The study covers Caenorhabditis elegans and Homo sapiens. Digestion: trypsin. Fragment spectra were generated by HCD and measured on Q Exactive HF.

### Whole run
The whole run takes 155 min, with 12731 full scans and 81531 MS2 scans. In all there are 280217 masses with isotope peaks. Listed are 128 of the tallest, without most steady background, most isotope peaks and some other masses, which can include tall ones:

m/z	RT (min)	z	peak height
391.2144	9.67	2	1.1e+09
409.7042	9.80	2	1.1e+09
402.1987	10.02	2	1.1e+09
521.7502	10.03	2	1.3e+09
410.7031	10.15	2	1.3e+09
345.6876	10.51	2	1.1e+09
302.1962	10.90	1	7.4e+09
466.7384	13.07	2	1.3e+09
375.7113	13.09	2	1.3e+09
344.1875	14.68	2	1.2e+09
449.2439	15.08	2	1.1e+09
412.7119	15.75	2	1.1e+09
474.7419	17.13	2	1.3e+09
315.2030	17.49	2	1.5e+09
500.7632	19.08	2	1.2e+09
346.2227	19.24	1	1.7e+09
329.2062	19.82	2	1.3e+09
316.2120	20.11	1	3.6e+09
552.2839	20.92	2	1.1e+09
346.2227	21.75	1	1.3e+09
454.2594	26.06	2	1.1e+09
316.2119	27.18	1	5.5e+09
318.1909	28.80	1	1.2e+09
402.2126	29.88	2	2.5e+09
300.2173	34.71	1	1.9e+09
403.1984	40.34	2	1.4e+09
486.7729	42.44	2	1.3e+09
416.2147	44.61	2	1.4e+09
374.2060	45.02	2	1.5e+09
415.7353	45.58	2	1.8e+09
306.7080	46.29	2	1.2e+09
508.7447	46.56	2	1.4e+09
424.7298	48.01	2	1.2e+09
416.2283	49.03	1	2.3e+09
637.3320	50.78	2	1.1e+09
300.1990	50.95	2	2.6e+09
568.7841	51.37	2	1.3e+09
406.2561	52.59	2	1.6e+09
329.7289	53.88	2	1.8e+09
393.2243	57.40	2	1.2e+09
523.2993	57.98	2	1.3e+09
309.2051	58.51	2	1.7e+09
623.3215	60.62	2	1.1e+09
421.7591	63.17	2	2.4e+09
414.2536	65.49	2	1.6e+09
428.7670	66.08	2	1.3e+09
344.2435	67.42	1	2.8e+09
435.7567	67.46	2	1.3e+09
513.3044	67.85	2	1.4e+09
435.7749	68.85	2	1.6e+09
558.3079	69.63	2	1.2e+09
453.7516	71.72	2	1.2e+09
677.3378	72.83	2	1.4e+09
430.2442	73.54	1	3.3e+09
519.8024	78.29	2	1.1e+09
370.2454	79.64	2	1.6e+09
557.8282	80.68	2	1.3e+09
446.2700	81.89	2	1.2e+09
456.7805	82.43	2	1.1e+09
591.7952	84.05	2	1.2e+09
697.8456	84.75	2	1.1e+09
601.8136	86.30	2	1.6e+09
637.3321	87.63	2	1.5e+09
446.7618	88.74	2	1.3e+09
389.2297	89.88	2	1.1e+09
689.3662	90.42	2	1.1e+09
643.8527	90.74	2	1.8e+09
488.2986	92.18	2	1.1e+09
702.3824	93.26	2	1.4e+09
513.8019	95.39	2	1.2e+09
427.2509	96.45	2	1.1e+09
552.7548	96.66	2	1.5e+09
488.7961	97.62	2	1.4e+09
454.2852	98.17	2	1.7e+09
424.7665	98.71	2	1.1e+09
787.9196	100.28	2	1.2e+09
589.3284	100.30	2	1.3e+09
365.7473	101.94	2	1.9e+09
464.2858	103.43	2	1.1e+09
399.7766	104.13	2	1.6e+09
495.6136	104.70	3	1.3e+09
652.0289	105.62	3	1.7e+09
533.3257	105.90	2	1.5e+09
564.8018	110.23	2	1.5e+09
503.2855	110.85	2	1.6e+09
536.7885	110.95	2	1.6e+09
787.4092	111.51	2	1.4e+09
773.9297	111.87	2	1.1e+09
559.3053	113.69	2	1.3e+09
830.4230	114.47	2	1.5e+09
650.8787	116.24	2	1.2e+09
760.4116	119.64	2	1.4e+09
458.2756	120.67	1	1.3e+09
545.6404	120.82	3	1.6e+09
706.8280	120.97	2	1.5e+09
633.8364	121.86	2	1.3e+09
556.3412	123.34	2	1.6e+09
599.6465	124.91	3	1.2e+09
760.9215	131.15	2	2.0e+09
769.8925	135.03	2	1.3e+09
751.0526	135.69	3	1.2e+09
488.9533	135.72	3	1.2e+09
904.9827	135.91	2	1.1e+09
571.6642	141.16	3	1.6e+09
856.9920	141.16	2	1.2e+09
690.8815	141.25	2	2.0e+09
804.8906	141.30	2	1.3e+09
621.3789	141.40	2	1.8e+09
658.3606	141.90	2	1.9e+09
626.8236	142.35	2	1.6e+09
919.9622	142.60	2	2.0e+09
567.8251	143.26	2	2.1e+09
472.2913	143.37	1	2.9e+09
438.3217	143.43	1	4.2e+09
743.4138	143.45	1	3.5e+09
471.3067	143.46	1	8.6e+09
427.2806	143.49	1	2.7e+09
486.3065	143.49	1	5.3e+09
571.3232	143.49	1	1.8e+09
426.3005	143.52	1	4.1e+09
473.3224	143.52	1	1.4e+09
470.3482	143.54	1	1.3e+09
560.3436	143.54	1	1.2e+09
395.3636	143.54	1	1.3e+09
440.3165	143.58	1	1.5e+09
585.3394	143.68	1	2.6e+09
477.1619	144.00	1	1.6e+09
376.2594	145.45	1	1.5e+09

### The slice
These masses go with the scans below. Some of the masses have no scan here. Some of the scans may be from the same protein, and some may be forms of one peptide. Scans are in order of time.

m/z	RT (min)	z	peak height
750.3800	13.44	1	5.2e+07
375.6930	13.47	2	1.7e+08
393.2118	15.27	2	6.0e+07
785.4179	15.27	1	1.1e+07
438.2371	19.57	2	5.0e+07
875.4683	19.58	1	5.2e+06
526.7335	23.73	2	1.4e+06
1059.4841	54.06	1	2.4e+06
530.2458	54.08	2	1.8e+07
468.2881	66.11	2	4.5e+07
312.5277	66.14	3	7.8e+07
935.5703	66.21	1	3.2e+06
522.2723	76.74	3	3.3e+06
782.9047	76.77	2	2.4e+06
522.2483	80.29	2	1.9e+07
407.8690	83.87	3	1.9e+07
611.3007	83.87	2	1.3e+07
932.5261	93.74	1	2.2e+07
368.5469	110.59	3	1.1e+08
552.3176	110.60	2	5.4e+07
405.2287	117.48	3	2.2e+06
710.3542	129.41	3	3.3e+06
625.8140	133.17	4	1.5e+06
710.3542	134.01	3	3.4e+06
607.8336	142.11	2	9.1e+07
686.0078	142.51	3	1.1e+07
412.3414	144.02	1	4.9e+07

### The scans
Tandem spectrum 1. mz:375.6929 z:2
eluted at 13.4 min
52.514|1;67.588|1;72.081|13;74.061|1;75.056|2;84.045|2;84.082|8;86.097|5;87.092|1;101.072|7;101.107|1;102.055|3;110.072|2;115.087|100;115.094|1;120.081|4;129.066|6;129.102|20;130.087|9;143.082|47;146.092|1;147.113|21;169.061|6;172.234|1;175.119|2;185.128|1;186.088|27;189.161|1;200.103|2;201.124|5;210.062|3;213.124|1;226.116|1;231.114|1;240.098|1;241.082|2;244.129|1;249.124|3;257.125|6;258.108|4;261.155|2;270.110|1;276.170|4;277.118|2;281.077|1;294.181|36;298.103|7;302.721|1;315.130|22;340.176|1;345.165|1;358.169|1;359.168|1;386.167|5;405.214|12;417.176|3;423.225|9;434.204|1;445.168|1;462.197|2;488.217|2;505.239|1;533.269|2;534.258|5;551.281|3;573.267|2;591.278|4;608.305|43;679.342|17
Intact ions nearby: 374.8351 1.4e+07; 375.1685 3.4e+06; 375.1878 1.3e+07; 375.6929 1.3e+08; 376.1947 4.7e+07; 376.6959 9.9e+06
Candidate peptides:
- AAGQEFK, probability 99%
Protein: Myosin, essential light chain (mlc-3, P53014)
Peak identities: 147.113 y1, 294.181 y2, 423.225 y3, 551.281 y4, 608.305 y5, 679.342 y6, 340.176 y6^2, 143.082 b2, 200.103 b3, 129.102 y1-18, 130.087 y1-17, 276.170 y2-18, 405.214 y3-18, 533.269 y4-18, 534.258 y4-17, 591.278 y5-17, 115.087 a2, 129.066 int AG, 186.088 int GQ, 240.098 int QE-18, 249.124 int EF-28, 257.125 int AGQ, 258.108 int QE, 277.118 int EF, 315.130 int GQE, 386.167 int AGQE, 462.197 int GQEF, 84.045 immonium E-18, 84.082 immonium K-17, 101.072 immonium Q, 101.107 immonium K, 102.055 immonium E, 120.081 immonium F

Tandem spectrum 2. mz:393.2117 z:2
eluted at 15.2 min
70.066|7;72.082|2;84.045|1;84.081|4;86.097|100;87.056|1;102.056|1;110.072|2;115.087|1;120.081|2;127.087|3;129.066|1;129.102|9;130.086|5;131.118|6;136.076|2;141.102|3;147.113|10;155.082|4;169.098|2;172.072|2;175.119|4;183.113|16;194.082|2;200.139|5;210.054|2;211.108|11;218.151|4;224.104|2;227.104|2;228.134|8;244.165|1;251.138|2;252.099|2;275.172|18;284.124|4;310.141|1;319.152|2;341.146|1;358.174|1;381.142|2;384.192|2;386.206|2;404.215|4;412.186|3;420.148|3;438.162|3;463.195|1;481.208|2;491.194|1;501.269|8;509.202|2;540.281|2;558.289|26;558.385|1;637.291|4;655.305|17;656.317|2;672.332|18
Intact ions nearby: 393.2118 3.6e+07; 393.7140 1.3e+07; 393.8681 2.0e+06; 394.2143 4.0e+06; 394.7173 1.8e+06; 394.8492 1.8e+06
Candidate peptides:
- LNGPEGAK, probability 99%
Protein: arginine kinase (CELE_W10C8.5, O45011)
Peak identities: 147.113 y1, 218.151 y2, 275.172 y3, 404.215 y4, 501.269 y5, 251.138 y5^2, 558.289 y6, 672.332 y7, 228.134 b2, 129.102 y1-18, 130.086 y1-17, 386.206 y4-18, 540.281 y6-18, 655.305 y7-17, 211.108 b2-17, 200.139 a2, 127.087 int GP-28, 129.066 int GA, 155.082 int GP, 172.072 int NG, 227.104 int PE, 284.124 int GPE, 341.146 int GPEG, 70.066 immonium P, 84.045 immonium E-18, 84.081 immonium K-17, 86.097 immonium L/I, 87.056 immonium N, 102.056 immonium E

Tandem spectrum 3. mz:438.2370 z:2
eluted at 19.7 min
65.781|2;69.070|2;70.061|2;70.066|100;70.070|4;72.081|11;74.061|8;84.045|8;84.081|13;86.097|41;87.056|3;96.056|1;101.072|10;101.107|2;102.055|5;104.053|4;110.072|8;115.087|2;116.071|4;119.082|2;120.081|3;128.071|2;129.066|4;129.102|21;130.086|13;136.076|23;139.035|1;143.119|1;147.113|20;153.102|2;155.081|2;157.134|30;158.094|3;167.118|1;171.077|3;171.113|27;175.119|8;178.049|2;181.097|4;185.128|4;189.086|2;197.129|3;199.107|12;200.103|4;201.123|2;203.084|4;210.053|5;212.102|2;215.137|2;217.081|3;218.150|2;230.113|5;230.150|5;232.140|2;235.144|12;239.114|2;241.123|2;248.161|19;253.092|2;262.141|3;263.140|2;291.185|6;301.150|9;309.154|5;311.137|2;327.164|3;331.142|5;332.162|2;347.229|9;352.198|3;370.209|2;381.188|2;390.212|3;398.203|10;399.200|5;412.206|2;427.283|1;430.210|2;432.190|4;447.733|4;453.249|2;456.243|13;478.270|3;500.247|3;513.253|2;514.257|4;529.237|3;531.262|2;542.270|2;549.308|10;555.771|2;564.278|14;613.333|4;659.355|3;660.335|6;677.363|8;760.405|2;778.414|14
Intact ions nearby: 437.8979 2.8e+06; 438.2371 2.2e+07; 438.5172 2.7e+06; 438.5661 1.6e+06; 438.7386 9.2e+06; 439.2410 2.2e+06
Candidate peptides:
- PTQAMVTK, probability 99%
Protein: Myosin, essential light chain (mlc-3, P53014)
Peak identities: 147.113 y1, 248.161 y2, 347.229 y3, 478.270 y4, 549.308 y5, 677.363 y6, 778.414 y7, 199.107 b2, 327.164 b3, 398.203 b4, 129.102 y1-18, 130.086 y1-17, 230.150 y2-18, 659.355 y6-18, 660.335 y6-17, 760.405 y7-18, 181.097 b2-18, 309.154 b3-18, 171.113 a2, 370.209 a4, 200.103 int QA, 201.123 int VT, 203.084 int AM, 212.102 int TQ-18, 230.113 int TQ, 301.150 int TQA, 331.142 int QAM, 332.162 int MVT, 430.210 int QAMV, 432.190 int TQAM, 70.066 immonium P, 72.081 immonium V, 74.061 immonium T, 84.045 immonium Q-17, 84.081 immonium K-17, 101.072 immonium Q, 101.107 immonium K, 104.053 immonium M

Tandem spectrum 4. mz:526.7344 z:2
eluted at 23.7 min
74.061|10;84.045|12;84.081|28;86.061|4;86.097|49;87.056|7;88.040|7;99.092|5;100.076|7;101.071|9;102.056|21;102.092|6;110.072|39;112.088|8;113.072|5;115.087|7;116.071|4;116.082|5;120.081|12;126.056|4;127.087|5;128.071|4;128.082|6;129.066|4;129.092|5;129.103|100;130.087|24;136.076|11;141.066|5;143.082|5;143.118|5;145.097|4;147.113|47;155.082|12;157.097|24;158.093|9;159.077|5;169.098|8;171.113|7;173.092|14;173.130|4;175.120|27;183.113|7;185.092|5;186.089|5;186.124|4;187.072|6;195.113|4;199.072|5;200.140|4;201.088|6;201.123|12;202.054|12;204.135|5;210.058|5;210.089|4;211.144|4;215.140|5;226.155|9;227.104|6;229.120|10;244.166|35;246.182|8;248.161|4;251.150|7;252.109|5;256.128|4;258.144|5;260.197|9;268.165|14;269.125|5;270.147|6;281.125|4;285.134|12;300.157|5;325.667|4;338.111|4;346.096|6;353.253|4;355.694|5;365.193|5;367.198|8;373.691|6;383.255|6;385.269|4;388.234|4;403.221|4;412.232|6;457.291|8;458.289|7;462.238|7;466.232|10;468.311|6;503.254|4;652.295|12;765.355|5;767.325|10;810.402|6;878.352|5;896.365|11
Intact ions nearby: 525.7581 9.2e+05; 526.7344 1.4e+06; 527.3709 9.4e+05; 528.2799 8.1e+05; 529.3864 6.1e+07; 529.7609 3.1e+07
Candidate peptides:
- GVEDGEGM[Dioxidation]VK, probability 85%
Protein: Myosin, essential light chain (mlc-3, P53014)
Peak identities: 147.113 y1, 246.182 y2, 466.232 y4, 652.295 y6, 767.325 y7, 896.365 y8, 157.097 b2, 130.087 y1-17, 878.352 y8-18, 129.103 a2, 258.144 a3, 84.045 immonium E-18, 84.081 immonium K-17, 88.040 immonium D, 102.056 immonium E

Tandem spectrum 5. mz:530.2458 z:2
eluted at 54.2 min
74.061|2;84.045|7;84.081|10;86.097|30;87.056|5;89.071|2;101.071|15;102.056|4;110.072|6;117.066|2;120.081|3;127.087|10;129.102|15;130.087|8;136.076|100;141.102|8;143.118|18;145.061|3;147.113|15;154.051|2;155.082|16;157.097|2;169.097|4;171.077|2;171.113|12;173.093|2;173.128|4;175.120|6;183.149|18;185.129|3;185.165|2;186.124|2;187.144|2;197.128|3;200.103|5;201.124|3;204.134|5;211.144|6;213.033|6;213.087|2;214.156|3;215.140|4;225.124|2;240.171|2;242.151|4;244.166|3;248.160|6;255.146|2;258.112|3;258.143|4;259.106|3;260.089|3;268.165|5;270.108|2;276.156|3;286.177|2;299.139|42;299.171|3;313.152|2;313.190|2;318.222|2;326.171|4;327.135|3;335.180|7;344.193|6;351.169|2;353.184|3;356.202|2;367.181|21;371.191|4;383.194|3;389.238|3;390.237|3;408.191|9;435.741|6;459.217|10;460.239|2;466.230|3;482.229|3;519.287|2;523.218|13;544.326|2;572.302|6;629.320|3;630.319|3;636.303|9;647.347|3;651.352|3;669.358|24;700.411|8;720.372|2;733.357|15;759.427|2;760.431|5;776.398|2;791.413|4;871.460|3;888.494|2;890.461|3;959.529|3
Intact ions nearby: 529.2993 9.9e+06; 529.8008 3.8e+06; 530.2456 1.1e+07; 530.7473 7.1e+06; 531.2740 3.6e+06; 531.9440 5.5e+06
Candidate peptides:
- YYPLDGM[Oxidation]GK, probability 99%
Protein: arginine kinase (CELE_W10C8.5, O45011)
Peak identities: 147.113 y1, 204.134 y2, 351.169 y3, 408.191 y4, 523.218 y5, 636.303 y6, 733.357 y7, 367.181 y7^2, 327.135 b2, 129.102 y1-18, 130.087 y1-17, 186.124 y2-18, 344.193 y4-64, 459.217 y5-64, 572.302 y6-64, 669.358 y7-64, 335.180 y7-64^2, 299.139 a2, 326.171 int PLD, 383.194 int PLDG, 84.081 immonium K-17, 86.097 immonium L/I, 136.076 immonium Y

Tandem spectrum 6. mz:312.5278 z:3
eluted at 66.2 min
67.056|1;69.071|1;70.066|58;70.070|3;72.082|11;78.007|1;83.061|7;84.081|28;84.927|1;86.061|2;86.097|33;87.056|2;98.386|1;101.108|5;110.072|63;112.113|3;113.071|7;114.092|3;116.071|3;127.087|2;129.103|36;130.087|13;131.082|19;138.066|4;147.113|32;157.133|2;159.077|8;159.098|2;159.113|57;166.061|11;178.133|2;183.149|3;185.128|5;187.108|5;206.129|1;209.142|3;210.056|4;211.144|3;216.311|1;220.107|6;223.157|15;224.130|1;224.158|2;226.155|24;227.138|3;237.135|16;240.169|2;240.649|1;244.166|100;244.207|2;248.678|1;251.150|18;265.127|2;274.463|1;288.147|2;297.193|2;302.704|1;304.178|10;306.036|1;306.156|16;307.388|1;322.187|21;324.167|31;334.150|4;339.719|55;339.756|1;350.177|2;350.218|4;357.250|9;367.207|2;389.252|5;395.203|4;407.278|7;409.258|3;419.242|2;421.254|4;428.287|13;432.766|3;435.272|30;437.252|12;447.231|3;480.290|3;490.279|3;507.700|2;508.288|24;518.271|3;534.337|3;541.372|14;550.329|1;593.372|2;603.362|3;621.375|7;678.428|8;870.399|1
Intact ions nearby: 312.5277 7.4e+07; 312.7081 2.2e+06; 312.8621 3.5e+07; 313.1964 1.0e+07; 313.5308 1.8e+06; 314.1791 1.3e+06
Candidate peptides:
- ASVHIALPK, probability 99%
Protein: arginine kinase (CELE_W10C8.5, O45011)
Peak identities: 147.113 y1, 244.166 y2, 357.250 y3, 428.287 y4, 541.372 y5, 678.428 y6, 339.719 y6^2, 389.252 y7^2, 432.766 y8^2, 159.077 b2, 395.203 b4, 508.288 b5, 129.103 y1-18, 130.087 y1-17, 226.155 y2-18, 227.138 y2-17, 490.279 b5-18, 131.082 a2, 367.207 a4, 480.290 a5, 157.133 int IA-28, 159.113 int SV-28, 183.149 int LP-28, 185.128 int IA, 187.108 int SV, 209.142 int VH-28, 211.144 int LP, 223.157 int HI-28, 237.135 int VH, 251.150 int HI, 306.156 int SVH-18, 322.187 int HIA, 324.167 int SVH, 350.218 int VHI, 421.254 int VHIA, 435.272 int HIAL, 437.252 int SVHI, 70.066 immonium P, 72.082 immonium V, 84.081 immonium K-17, 86.097 immonium L/I, 101.108 immonium K, 110.072 immonium H

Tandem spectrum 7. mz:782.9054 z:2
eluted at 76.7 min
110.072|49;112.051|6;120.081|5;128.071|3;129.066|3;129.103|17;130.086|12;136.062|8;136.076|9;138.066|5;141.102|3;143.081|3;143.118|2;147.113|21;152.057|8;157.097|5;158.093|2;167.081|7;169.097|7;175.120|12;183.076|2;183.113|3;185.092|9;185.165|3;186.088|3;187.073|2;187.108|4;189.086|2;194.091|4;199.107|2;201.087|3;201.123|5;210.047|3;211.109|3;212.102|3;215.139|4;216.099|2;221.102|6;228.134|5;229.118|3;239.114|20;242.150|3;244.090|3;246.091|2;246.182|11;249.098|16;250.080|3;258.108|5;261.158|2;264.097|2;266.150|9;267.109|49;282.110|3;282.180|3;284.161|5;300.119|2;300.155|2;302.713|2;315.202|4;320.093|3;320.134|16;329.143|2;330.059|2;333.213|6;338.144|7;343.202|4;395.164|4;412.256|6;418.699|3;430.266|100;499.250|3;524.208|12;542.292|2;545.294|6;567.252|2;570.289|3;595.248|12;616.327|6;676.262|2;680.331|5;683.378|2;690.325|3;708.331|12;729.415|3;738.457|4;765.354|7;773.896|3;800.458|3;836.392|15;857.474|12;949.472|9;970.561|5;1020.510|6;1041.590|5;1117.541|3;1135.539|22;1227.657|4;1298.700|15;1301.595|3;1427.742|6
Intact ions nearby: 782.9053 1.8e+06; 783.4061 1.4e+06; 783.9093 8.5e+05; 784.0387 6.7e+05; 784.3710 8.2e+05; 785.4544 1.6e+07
Candidate peptides:
- HEAGEALGAIADPSVK, probability 99%
Protein: Deoxyhypusine hydroxylase (dohh-1, Q17949)
Peak identities: 147.113 y1, 246.182 y2, 333.213 y3, 430.266 y4, 545.294 y5, 616.327 y6, 729.415 y7, 800.458 y8, 857.474 y9, 970.561 y10, 1041.590 y11, 1227.657 y13, 1298.700 y14, 1427.742 y15, 267.109 b2, 338.144 b3, 395.164 b4, 524.208 b5, 595.248 b6, 708.331 b7, 765.354 b8, 836.392 b9, 418.699 b9^2, 949.472 b10, 1020.510 b11, 1135.539 b12, 129.103 y1-18, 130.086 y1-17, 315.202 y3-18, 412.256 y4-18, 249.098 b2-18, 320.134 b3-18, 690.325 b7-18, 239.114 a2, 567.252 a6, 773.896 precursor-18^2, 129.066 int AG, 157.097 int PS-28, 167.081 int PS-18, 169.097 int SV-18, 183.076 int EA-18, 185.092 int PS, 187.073 int GE, 187.108 int SV, 201.087 int EA, 242.150 int ALG, 258.108 int EAG, 266.150 int PSV-18, 282.110 int DPS-18, 284.161 int PSV, 300.119 int DPS, 300.155 int IAD, 329.143 int AGEA, 110.072 immonium H

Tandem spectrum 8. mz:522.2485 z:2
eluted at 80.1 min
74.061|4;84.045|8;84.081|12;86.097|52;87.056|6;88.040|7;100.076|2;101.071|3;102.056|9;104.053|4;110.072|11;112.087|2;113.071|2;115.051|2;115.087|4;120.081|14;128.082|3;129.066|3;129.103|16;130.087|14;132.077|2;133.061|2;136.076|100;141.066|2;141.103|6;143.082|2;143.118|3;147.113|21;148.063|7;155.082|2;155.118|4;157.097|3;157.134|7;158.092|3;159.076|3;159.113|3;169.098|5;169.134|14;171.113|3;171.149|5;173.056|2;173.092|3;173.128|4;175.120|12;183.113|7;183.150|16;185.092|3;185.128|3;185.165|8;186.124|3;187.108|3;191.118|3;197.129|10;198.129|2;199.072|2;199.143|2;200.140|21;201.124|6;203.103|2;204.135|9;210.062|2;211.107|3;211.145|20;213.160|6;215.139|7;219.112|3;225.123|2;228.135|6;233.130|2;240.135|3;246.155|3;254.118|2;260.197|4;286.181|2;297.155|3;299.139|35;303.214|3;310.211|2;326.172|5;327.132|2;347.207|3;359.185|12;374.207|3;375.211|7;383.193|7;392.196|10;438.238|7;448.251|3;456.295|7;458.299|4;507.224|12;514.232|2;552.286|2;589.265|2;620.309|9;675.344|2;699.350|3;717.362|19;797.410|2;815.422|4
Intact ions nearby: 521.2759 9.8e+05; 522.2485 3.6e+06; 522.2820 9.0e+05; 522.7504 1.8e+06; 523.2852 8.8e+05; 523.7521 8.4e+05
Compared with scan 5, this peptide measures about 15.99 Da lighter. Recurring here: that scan's b2, y1 and y2. Shifted by that mass, divided by the ion's charge: that scan's y4 to 392.196, y5 to 507.224, y6 to 620.309, y7 to 717.362, y7^2 to 359.185.
Candidate peptides:
- YYPLDGMGK, probability 99%
Protein: arginine kinase (CELE_W10C8.5, O45011)
Peak identities: 147.113 y1, 204.135 y2, 392.196 y4, 507.224 y5, 254.118 y5^2, 620.309 y6, 717.362 y7, 359.185 y7^2, 327.132 b2, 129.103 y1-18, 130.087 y1-17, 186.124 y2-18, 187.108 y2-17, 699.350 y7-18, 299.139 a2, 173.056 int DG, 183.150 int PL-28, 211.145 int PL, 326.172 int PLD, 374.207 int YPL, 383.193 int PLDG, 514.232 int PLDGM, 84.081 immonium K-17, 86.097 immonium L/I, 88.040 immonium D, 104.053 immonium M, 136.076 immonium Y

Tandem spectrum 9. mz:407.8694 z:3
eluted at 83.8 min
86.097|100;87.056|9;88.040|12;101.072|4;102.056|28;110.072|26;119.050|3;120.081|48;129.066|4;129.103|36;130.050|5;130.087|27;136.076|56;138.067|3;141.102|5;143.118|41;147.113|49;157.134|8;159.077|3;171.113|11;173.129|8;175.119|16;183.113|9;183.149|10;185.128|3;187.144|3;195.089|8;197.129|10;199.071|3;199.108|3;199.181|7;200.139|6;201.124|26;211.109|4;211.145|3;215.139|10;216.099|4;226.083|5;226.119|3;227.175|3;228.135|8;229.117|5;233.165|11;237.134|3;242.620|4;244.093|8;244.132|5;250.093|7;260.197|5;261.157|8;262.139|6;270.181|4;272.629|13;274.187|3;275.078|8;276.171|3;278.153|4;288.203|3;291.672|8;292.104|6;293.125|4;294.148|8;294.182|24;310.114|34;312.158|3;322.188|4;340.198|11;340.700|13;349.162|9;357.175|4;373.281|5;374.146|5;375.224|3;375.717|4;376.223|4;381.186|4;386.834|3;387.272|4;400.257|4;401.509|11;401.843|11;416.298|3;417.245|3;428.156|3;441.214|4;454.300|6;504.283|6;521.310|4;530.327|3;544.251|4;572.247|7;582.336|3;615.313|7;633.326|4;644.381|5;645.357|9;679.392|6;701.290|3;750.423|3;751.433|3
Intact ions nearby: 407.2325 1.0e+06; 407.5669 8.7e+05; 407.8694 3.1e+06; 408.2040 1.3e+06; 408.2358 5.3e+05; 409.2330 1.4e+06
Candidate peptides:
- DGHVYENLFK, probability 95%
Protein: Acyl-coenzyme A oxidase acox-1.1 (acox-1.1, O62140) (or a close relative)
Peak identities: 147.113 y1, 294.182 y2, 521.310 y4, 261.157 y4^2, 310.114 b3, 572.247 b5, 701.290 b6, 129.103 y1-18, 130.087 y1-17, 276.171 y2-18, 504.283 y4-17, 633.326 y5-17, 292.104 b3-18, 88.040 a1, 544.251 a5, 195.089 int GH, 200.139 int NL-28, 216.099 int EN-28, 226.083 int EN-18, 228.135 int NL, 237.134 int HV, 244.093 int EN, 357.175 int ENL, 86.097 immonium L/I, 87.056 immonium N, 102.056 immonium E, 110.072 immonium H, 120.081 immonium F, 136.076 immonium Y

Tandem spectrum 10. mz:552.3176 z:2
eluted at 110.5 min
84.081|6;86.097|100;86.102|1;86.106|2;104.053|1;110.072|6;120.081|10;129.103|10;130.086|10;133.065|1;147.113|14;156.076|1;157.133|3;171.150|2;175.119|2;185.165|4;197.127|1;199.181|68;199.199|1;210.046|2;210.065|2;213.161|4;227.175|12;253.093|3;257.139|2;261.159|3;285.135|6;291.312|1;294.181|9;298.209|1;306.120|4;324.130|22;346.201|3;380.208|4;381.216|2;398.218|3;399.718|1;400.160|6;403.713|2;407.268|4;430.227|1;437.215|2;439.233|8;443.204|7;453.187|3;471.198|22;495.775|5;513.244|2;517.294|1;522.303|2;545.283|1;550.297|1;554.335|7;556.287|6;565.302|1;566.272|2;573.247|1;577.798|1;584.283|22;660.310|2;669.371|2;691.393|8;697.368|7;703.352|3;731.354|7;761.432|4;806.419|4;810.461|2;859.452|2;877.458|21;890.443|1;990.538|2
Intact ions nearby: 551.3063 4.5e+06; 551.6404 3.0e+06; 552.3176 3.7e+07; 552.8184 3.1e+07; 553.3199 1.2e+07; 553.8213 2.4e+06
Candidate peptides:
- LIADHFLFK, probability 99%
Protein: arginine kinase (CELE_W10C8.5, O45011)
Peak identities: 147.113 y1, 294.181 y2, 407.268 y3, 554.335 y4, 691.393 y5, 346.201 y5^2, 806.419 y6, 403.713 y6^2, 877.458 y7, 439.233 y7^2, 990.538 y8, 495.775 y8^2, 227.175 b2, 298.209 b3, 550.297 b5, 697.368 b6, 810.461 b7, 129.103 y1-18, 130.086 y1-17, 859.452 y7-18, 430.227 y7-18^2, 199.181 a2, 522.303 a5, 669.371 a6, 253.093 int DH, 257.139 int HF-28, 261.159 int FL, 285.135 int HF, 324.130 int ADH, 398.218 int HFL, 400.160 int DHF, 437.215 int IADH, 471.198 int ADHF, 513.244 int DHFL, 84.081 immonium K-17, 86.097 immonium L/I, 110.072 immonium H, 120.081 immonium F

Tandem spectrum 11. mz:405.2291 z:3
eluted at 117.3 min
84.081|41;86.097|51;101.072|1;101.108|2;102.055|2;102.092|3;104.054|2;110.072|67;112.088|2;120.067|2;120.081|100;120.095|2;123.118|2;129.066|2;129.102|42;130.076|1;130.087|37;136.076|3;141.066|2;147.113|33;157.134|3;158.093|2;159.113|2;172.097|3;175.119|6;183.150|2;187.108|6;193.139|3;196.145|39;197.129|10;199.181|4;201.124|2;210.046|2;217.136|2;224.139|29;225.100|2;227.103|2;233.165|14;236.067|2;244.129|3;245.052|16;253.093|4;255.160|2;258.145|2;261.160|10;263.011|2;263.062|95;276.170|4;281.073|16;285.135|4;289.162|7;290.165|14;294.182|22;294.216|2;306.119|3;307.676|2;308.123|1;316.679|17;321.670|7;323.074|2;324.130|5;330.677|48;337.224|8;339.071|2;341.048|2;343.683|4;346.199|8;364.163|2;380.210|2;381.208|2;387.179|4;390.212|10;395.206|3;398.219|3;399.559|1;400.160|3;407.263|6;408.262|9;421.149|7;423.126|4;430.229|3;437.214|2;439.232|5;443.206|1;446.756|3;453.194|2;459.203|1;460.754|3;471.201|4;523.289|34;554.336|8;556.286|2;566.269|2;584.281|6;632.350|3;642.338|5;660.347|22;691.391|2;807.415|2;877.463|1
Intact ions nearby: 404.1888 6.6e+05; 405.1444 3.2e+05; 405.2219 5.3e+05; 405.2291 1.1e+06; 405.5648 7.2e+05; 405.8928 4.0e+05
Candidate peptides: unknown

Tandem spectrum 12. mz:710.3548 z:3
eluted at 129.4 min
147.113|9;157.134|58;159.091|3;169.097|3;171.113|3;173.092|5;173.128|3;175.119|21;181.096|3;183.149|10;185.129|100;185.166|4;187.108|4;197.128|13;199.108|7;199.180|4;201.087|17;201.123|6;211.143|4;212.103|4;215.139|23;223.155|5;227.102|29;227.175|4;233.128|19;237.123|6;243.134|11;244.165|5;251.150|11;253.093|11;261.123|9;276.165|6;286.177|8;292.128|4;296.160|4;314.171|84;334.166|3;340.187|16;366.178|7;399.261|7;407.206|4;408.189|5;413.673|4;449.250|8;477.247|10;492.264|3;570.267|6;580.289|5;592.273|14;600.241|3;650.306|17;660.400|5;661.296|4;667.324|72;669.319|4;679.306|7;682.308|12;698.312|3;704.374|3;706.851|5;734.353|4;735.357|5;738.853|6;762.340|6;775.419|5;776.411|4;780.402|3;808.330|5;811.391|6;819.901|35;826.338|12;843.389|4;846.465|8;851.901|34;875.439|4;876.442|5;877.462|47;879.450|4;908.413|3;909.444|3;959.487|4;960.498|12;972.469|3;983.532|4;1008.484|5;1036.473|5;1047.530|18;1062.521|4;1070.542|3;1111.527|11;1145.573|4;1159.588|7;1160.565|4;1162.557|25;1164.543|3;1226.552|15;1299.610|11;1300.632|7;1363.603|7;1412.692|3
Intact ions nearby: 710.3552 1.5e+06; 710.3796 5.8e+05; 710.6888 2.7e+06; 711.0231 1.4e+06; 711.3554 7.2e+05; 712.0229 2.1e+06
Candidate peptides:
- LAEIPELHDSM[Oxidation]PLPYMTR, probability 99%
Protein: Acyl-coenzyme A oxidase acox-1.1 (acox-1.1, O62140)
Peak identities: 175.119 y1, 276.165 y2, 407.206 y3, 570.267 y4, 667.324 y5, 334.166 y5^2, 780.402 y6, 877.462 y7, 1111.527 y9, 1226.552 y10, 1363.603 y11, 682.308 y11^2, 738.853 y12^2, 851.901 y14^2, 1008.484 y17^2, 185.129 b2, 314.171 b3, 960.498 y8-64, 1047.530 y9-64, 1162.557 y10-64, 1299.610 y11-64, 650.306 y11-64^2, 1412.692 y12-64, 706.851 y12-64^2, 819.901 y14-64^2, 843.389 y14-17^2, 296.160 b3-18, 157.134 a2, 286.177 a3, 173.092 int AE-28, 183.149 int IP-28, 199.108 int PE-28, 201.087 int AE, 211.143 int IP, 215.139 int EI-28, 223.155 int LH-28, 227.102 int PE, 233.128 int PY-28, 243.134 int EI, 251.150 int LH, 253.093 int HD, 261.123 int PY, 340.187 int EIP, 366.178 int LHD, 477.247 int PELH, 592.273 int PELHD, 679.306 int PELHDS

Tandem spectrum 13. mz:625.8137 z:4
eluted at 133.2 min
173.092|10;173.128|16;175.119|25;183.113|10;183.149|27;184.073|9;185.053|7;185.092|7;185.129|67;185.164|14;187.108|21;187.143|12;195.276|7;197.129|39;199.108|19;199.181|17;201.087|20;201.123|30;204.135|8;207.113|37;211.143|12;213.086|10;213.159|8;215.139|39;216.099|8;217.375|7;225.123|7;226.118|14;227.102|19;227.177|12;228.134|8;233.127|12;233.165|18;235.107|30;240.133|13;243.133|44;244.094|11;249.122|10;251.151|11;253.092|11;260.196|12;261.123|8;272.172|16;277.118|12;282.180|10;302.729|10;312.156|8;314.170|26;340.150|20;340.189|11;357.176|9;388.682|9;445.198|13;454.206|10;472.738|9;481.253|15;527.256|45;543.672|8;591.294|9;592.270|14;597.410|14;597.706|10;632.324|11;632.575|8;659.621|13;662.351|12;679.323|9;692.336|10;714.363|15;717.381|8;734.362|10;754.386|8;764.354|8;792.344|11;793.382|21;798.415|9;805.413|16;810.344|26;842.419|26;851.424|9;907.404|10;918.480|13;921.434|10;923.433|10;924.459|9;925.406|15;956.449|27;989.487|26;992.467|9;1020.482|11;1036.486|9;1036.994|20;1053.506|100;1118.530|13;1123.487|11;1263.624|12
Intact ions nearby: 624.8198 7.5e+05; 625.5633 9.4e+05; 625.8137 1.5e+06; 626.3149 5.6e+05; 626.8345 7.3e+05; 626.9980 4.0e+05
Candidate peptides:
- LAEIPELHDSMPLPYMTREEK selected as M+1, probability 90%
Protein: Acyl-coenzyme A oxidase acox-1.1 (acox-1.1, O62140)
Peak identities: 662.351 y5, 793.382 y6, 956.449 y7, 1053.506 y8, 527.256 y8^2, 632.324 y10^2, 1036.994 y17^2, 185.129 b2, 314.170 b3, 388.682 y6-17^2, 1036.486 y8-17, 340.189 int EIP, 592.270 int PELHD

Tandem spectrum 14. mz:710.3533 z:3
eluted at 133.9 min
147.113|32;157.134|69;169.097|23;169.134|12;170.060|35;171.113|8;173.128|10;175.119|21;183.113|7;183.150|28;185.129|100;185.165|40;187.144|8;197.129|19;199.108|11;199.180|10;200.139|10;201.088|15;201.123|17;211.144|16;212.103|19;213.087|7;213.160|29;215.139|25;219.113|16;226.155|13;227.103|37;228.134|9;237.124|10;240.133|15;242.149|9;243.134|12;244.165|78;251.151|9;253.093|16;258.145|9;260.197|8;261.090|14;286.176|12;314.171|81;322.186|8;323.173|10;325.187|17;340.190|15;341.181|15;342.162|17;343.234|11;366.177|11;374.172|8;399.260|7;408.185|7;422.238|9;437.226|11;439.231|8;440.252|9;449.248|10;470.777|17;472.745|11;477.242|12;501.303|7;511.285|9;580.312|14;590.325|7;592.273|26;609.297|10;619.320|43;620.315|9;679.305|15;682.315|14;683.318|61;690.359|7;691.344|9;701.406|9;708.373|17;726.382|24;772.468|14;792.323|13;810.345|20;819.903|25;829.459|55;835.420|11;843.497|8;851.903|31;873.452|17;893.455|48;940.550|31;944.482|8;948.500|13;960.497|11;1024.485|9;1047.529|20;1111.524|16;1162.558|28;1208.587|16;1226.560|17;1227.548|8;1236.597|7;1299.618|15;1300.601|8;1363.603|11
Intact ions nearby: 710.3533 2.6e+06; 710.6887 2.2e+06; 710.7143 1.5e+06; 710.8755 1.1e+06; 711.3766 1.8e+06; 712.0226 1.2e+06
The same precursor as scan 12, but 5 min later. A modification may sit on another residue here, which would move the fragments between the two sites. Recurring here: scan 12's b2, b3, y1, y9, y10, y11, y11^2 and y14^2.
Candidate peptides:
- LAEIPELHDSMPLPYM[Oxidation]TR, probability 99%
Protein: Acyl-coenzyme A oxidase acox-1.1 (acox-1.1, O62140)
Peak identities: 175.119 y1, 212.103 y3^2, 683.318 y5, 342.162 y5^2, 893.455 y7, 1024.485 y8, 1111.524 y9, 1226.560 y10, 1363.603 y11, 682.315 y11^2, 851.903 y14^2, 185.129 b2, 314.171 b3, 1236.597 b11, 619.320 y5-64, 829.459 y7-64, 960.497 y8-64, 1047.529 y9-64, 1162.558 y10-64, 1299.618 y11-64, 819.903 y14-64^2, 157.134 a2, 286.176 a3, 366.177 int LHD, 477.242 int PELH, 592.273 int PELHD, 679.305 int PELHDS
Likely also present: IVMELYDDVVPK/2 at m/z 710.88, with 147.113 y1, 213.160 b2, 244.165 y2, 343.234 y3, 835.420 y7, 948.500 y8, 1208.587 y10

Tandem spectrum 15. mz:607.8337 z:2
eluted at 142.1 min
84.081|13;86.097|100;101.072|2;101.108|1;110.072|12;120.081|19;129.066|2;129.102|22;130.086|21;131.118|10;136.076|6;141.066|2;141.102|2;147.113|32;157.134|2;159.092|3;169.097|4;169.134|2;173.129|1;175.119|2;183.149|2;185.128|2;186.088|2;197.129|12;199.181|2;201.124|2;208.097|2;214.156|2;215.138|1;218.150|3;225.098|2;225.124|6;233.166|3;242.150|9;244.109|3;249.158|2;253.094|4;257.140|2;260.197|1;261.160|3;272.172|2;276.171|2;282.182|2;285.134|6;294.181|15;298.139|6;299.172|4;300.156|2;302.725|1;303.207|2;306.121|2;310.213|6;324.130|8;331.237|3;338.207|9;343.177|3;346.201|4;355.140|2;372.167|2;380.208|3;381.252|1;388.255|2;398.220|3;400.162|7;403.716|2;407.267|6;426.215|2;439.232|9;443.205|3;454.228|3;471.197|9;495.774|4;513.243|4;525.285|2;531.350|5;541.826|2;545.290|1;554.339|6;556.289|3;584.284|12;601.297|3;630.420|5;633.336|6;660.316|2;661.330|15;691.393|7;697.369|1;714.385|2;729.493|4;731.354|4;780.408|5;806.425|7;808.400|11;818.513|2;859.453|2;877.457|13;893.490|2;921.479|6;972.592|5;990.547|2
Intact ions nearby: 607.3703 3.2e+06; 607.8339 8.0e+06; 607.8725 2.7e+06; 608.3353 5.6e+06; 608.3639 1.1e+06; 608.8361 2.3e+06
Against scan 10, the neutral mass is about 111.03 Da heavier. Shared peaks include that scan's y5, y5^2, y6, y6^2, y7, y7^2, y8 and y8^2. Shifted by that mass: scan 10's b2 to 338.207 (b3 here), b5 to 661.330 (b6 here), b6 to 808.400 (b7 here), b7 to 921.479 (b8 here).
Candidate peptides:
- [Gln->pyro-Glu]-QLIADHFLFK, probability 99%
Protein: arginine kinase (CELE_W10C8.5, O45011)
Peak identities: 147.113 y1, 294.181 y2, 407.267 y3, 554.339 y4, 691.393 y5, 346.201 y5^2, 806.425 y6, 403.716 y6^2, 877.457 y7, 439.232 y7^2, 990.547 y8, 495.774 y8^2, 225.124 b2, 338.207 b3, 661.330 b6, 808.400 b7, 921.479 b8, 129.102 y1-18, 130.086 y1-17, 276.171 y2-18, 859.453 y7-18, 208.097 b2-17, 197.129 a2, 310.213 a3, 633.336 a6, 780.408 a7, 893.490 a8, 157.134 int IA-28, 185.128 int IA, 225.098 int DH-28, 233.166 int FL-28, 253.094 int DH, 257.140 int HF-28, 261.160 int FL, 285.134 int HF, 300.156 int IAD, 324.130 int ADH, 398.220 int HFL, 400.162 int DHF, 471.197 int ADHF, 513.243 int DHFL, 545.290 int HFLF, 84.081 immonium K-17, 86.097 immonium L/I, 101.072 immonium Q, 101.108 immonium K, 110.072 immonium H, 120.081 immonium F
Likely also present: IQGWVVSLLAK/2 at m/z 607.37, with 218.150 y2, 242.150 b2, 299.172 b3, 531.350 y5, 630.420 y6, 729.493 y7, 972.592 y9

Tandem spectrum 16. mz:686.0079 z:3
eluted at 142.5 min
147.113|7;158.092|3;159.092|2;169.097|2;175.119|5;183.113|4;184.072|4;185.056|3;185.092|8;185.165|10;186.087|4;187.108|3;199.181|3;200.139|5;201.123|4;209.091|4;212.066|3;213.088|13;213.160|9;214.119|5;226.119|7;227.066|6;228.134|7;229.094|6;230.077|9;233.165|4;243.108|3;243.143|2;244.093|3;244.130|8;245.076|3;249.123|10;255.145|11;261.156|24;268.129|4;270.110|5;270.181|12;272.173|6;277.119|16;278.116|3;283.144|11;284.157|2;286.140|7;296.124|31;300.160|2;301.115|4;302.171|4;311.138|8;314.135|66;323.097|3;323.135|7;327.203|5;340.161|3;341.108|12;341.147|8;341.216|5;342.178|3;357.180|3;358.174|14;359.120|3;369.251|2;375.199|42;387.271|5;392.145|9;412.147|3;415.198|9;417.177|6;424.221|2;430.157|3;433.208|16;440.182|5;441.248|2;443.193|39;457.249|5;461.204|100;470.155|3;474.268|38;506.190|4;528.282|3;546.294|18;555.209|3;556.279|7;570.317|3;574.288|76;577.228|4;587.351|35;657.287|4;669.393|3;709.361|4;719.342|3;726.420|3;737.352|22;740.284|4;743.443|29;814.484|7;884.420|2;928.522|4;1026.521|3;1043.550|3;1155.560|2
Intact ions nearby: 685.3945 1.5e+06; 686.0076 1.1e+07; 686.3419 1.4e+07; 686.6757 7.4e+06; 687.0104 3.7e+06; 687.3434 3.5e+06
Candidate peptides: none found

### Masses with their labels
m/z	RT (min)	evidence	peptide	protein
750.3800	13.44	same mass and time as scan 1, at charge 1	AAGQEFK	mlc-3
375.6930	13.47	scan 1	AAGQEFK	mlc-3
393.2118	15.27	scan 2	LNGPEGAK	arginine kinase (O45011)
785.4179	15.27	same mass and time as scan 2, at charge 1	LNGPEGAK	arginine kinase (O45011)
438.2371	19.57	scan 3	PTQAMVTK	mlc-3
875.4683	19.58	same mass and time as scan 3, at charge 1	PTQAMVTK	mlc-3
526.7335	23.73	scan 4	GVEDGEGM[Dioxidation]VK	mlc-3
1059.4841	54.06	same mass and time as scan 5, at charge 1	YYPLDGM[Oxidation]GK	arginine kinase (O45011)
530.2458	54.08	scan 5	YYPLDGM[Oxidation]GK	arginine kinase (O45011)
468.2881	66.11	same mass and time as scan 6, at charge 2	ASVHIALPK	arginine kinase (O45011)
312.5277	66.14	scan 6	ASVHIALPK	arginine kinase (O45011)
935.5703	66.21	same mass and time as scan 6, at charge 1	ASVHIALPK	arginine kinase (O45011)
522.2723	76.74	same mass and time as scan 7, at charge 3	HEAGEALGAIADPSVK	dohh-1
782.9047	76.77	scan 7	HEAGEALGAIADPSVK	dohh-1
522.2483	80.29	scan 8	YYPLDGMGK	arginine kinase (O45011)
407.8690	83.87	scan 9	DGHVYENLFK	acox-1.1 (or a close relative)
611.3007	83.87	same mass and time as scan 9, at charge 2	DGHVYENLFK	acox-1.1 (or a close relative)
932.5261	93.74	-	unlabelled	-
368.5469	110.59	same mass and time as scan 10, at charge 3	LIADHFLFK	arginine kinase (O45011)
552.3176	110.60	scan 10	LIADHFLFK	arginine kinase (O45011)
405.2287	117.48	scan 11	unlabelled	-
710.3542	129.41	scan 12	LAEIPELHDSM[Oxidation]PLPYMTR	acox-1.1
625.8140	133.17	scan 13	LAEIPELHDSMPLPYMTREEK selected as M+1	acox-1.1
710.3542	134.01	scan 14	LAEIPELHDSMPLPYM[Oxidation]TR	acox-1.1
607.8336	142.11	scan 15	[Gln->pyro-Glu]-QLIADHFLFK	arginine kinase (O45011)
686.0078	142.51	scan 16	unlabelled	-
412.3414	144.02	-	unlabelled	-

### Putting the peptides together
- Scans 1, 3 and 4: 3 peptides of Myosin, essential light chain (mlc-3, P53014). These scans cover residues 40-54 and 127-136 of its 153 residues.
- Scans 2, 5, 6, 8, 10 and 15: 5 peptides of arginine kinase (CELE_W10C8.5, O45011). These scans cover residues 56-63, 210-218, 223-232 and 324-332 of its 399 residues.
- Scans 9, 12, 13 and 14: 3 peptides of Acyl-coenzyme A oxidase acox-1.1 (acox-1.1, O62140). These scans cover residues 51-71 and 633-642 of its 674 residues. 1 of the peptides could also come from a close relative.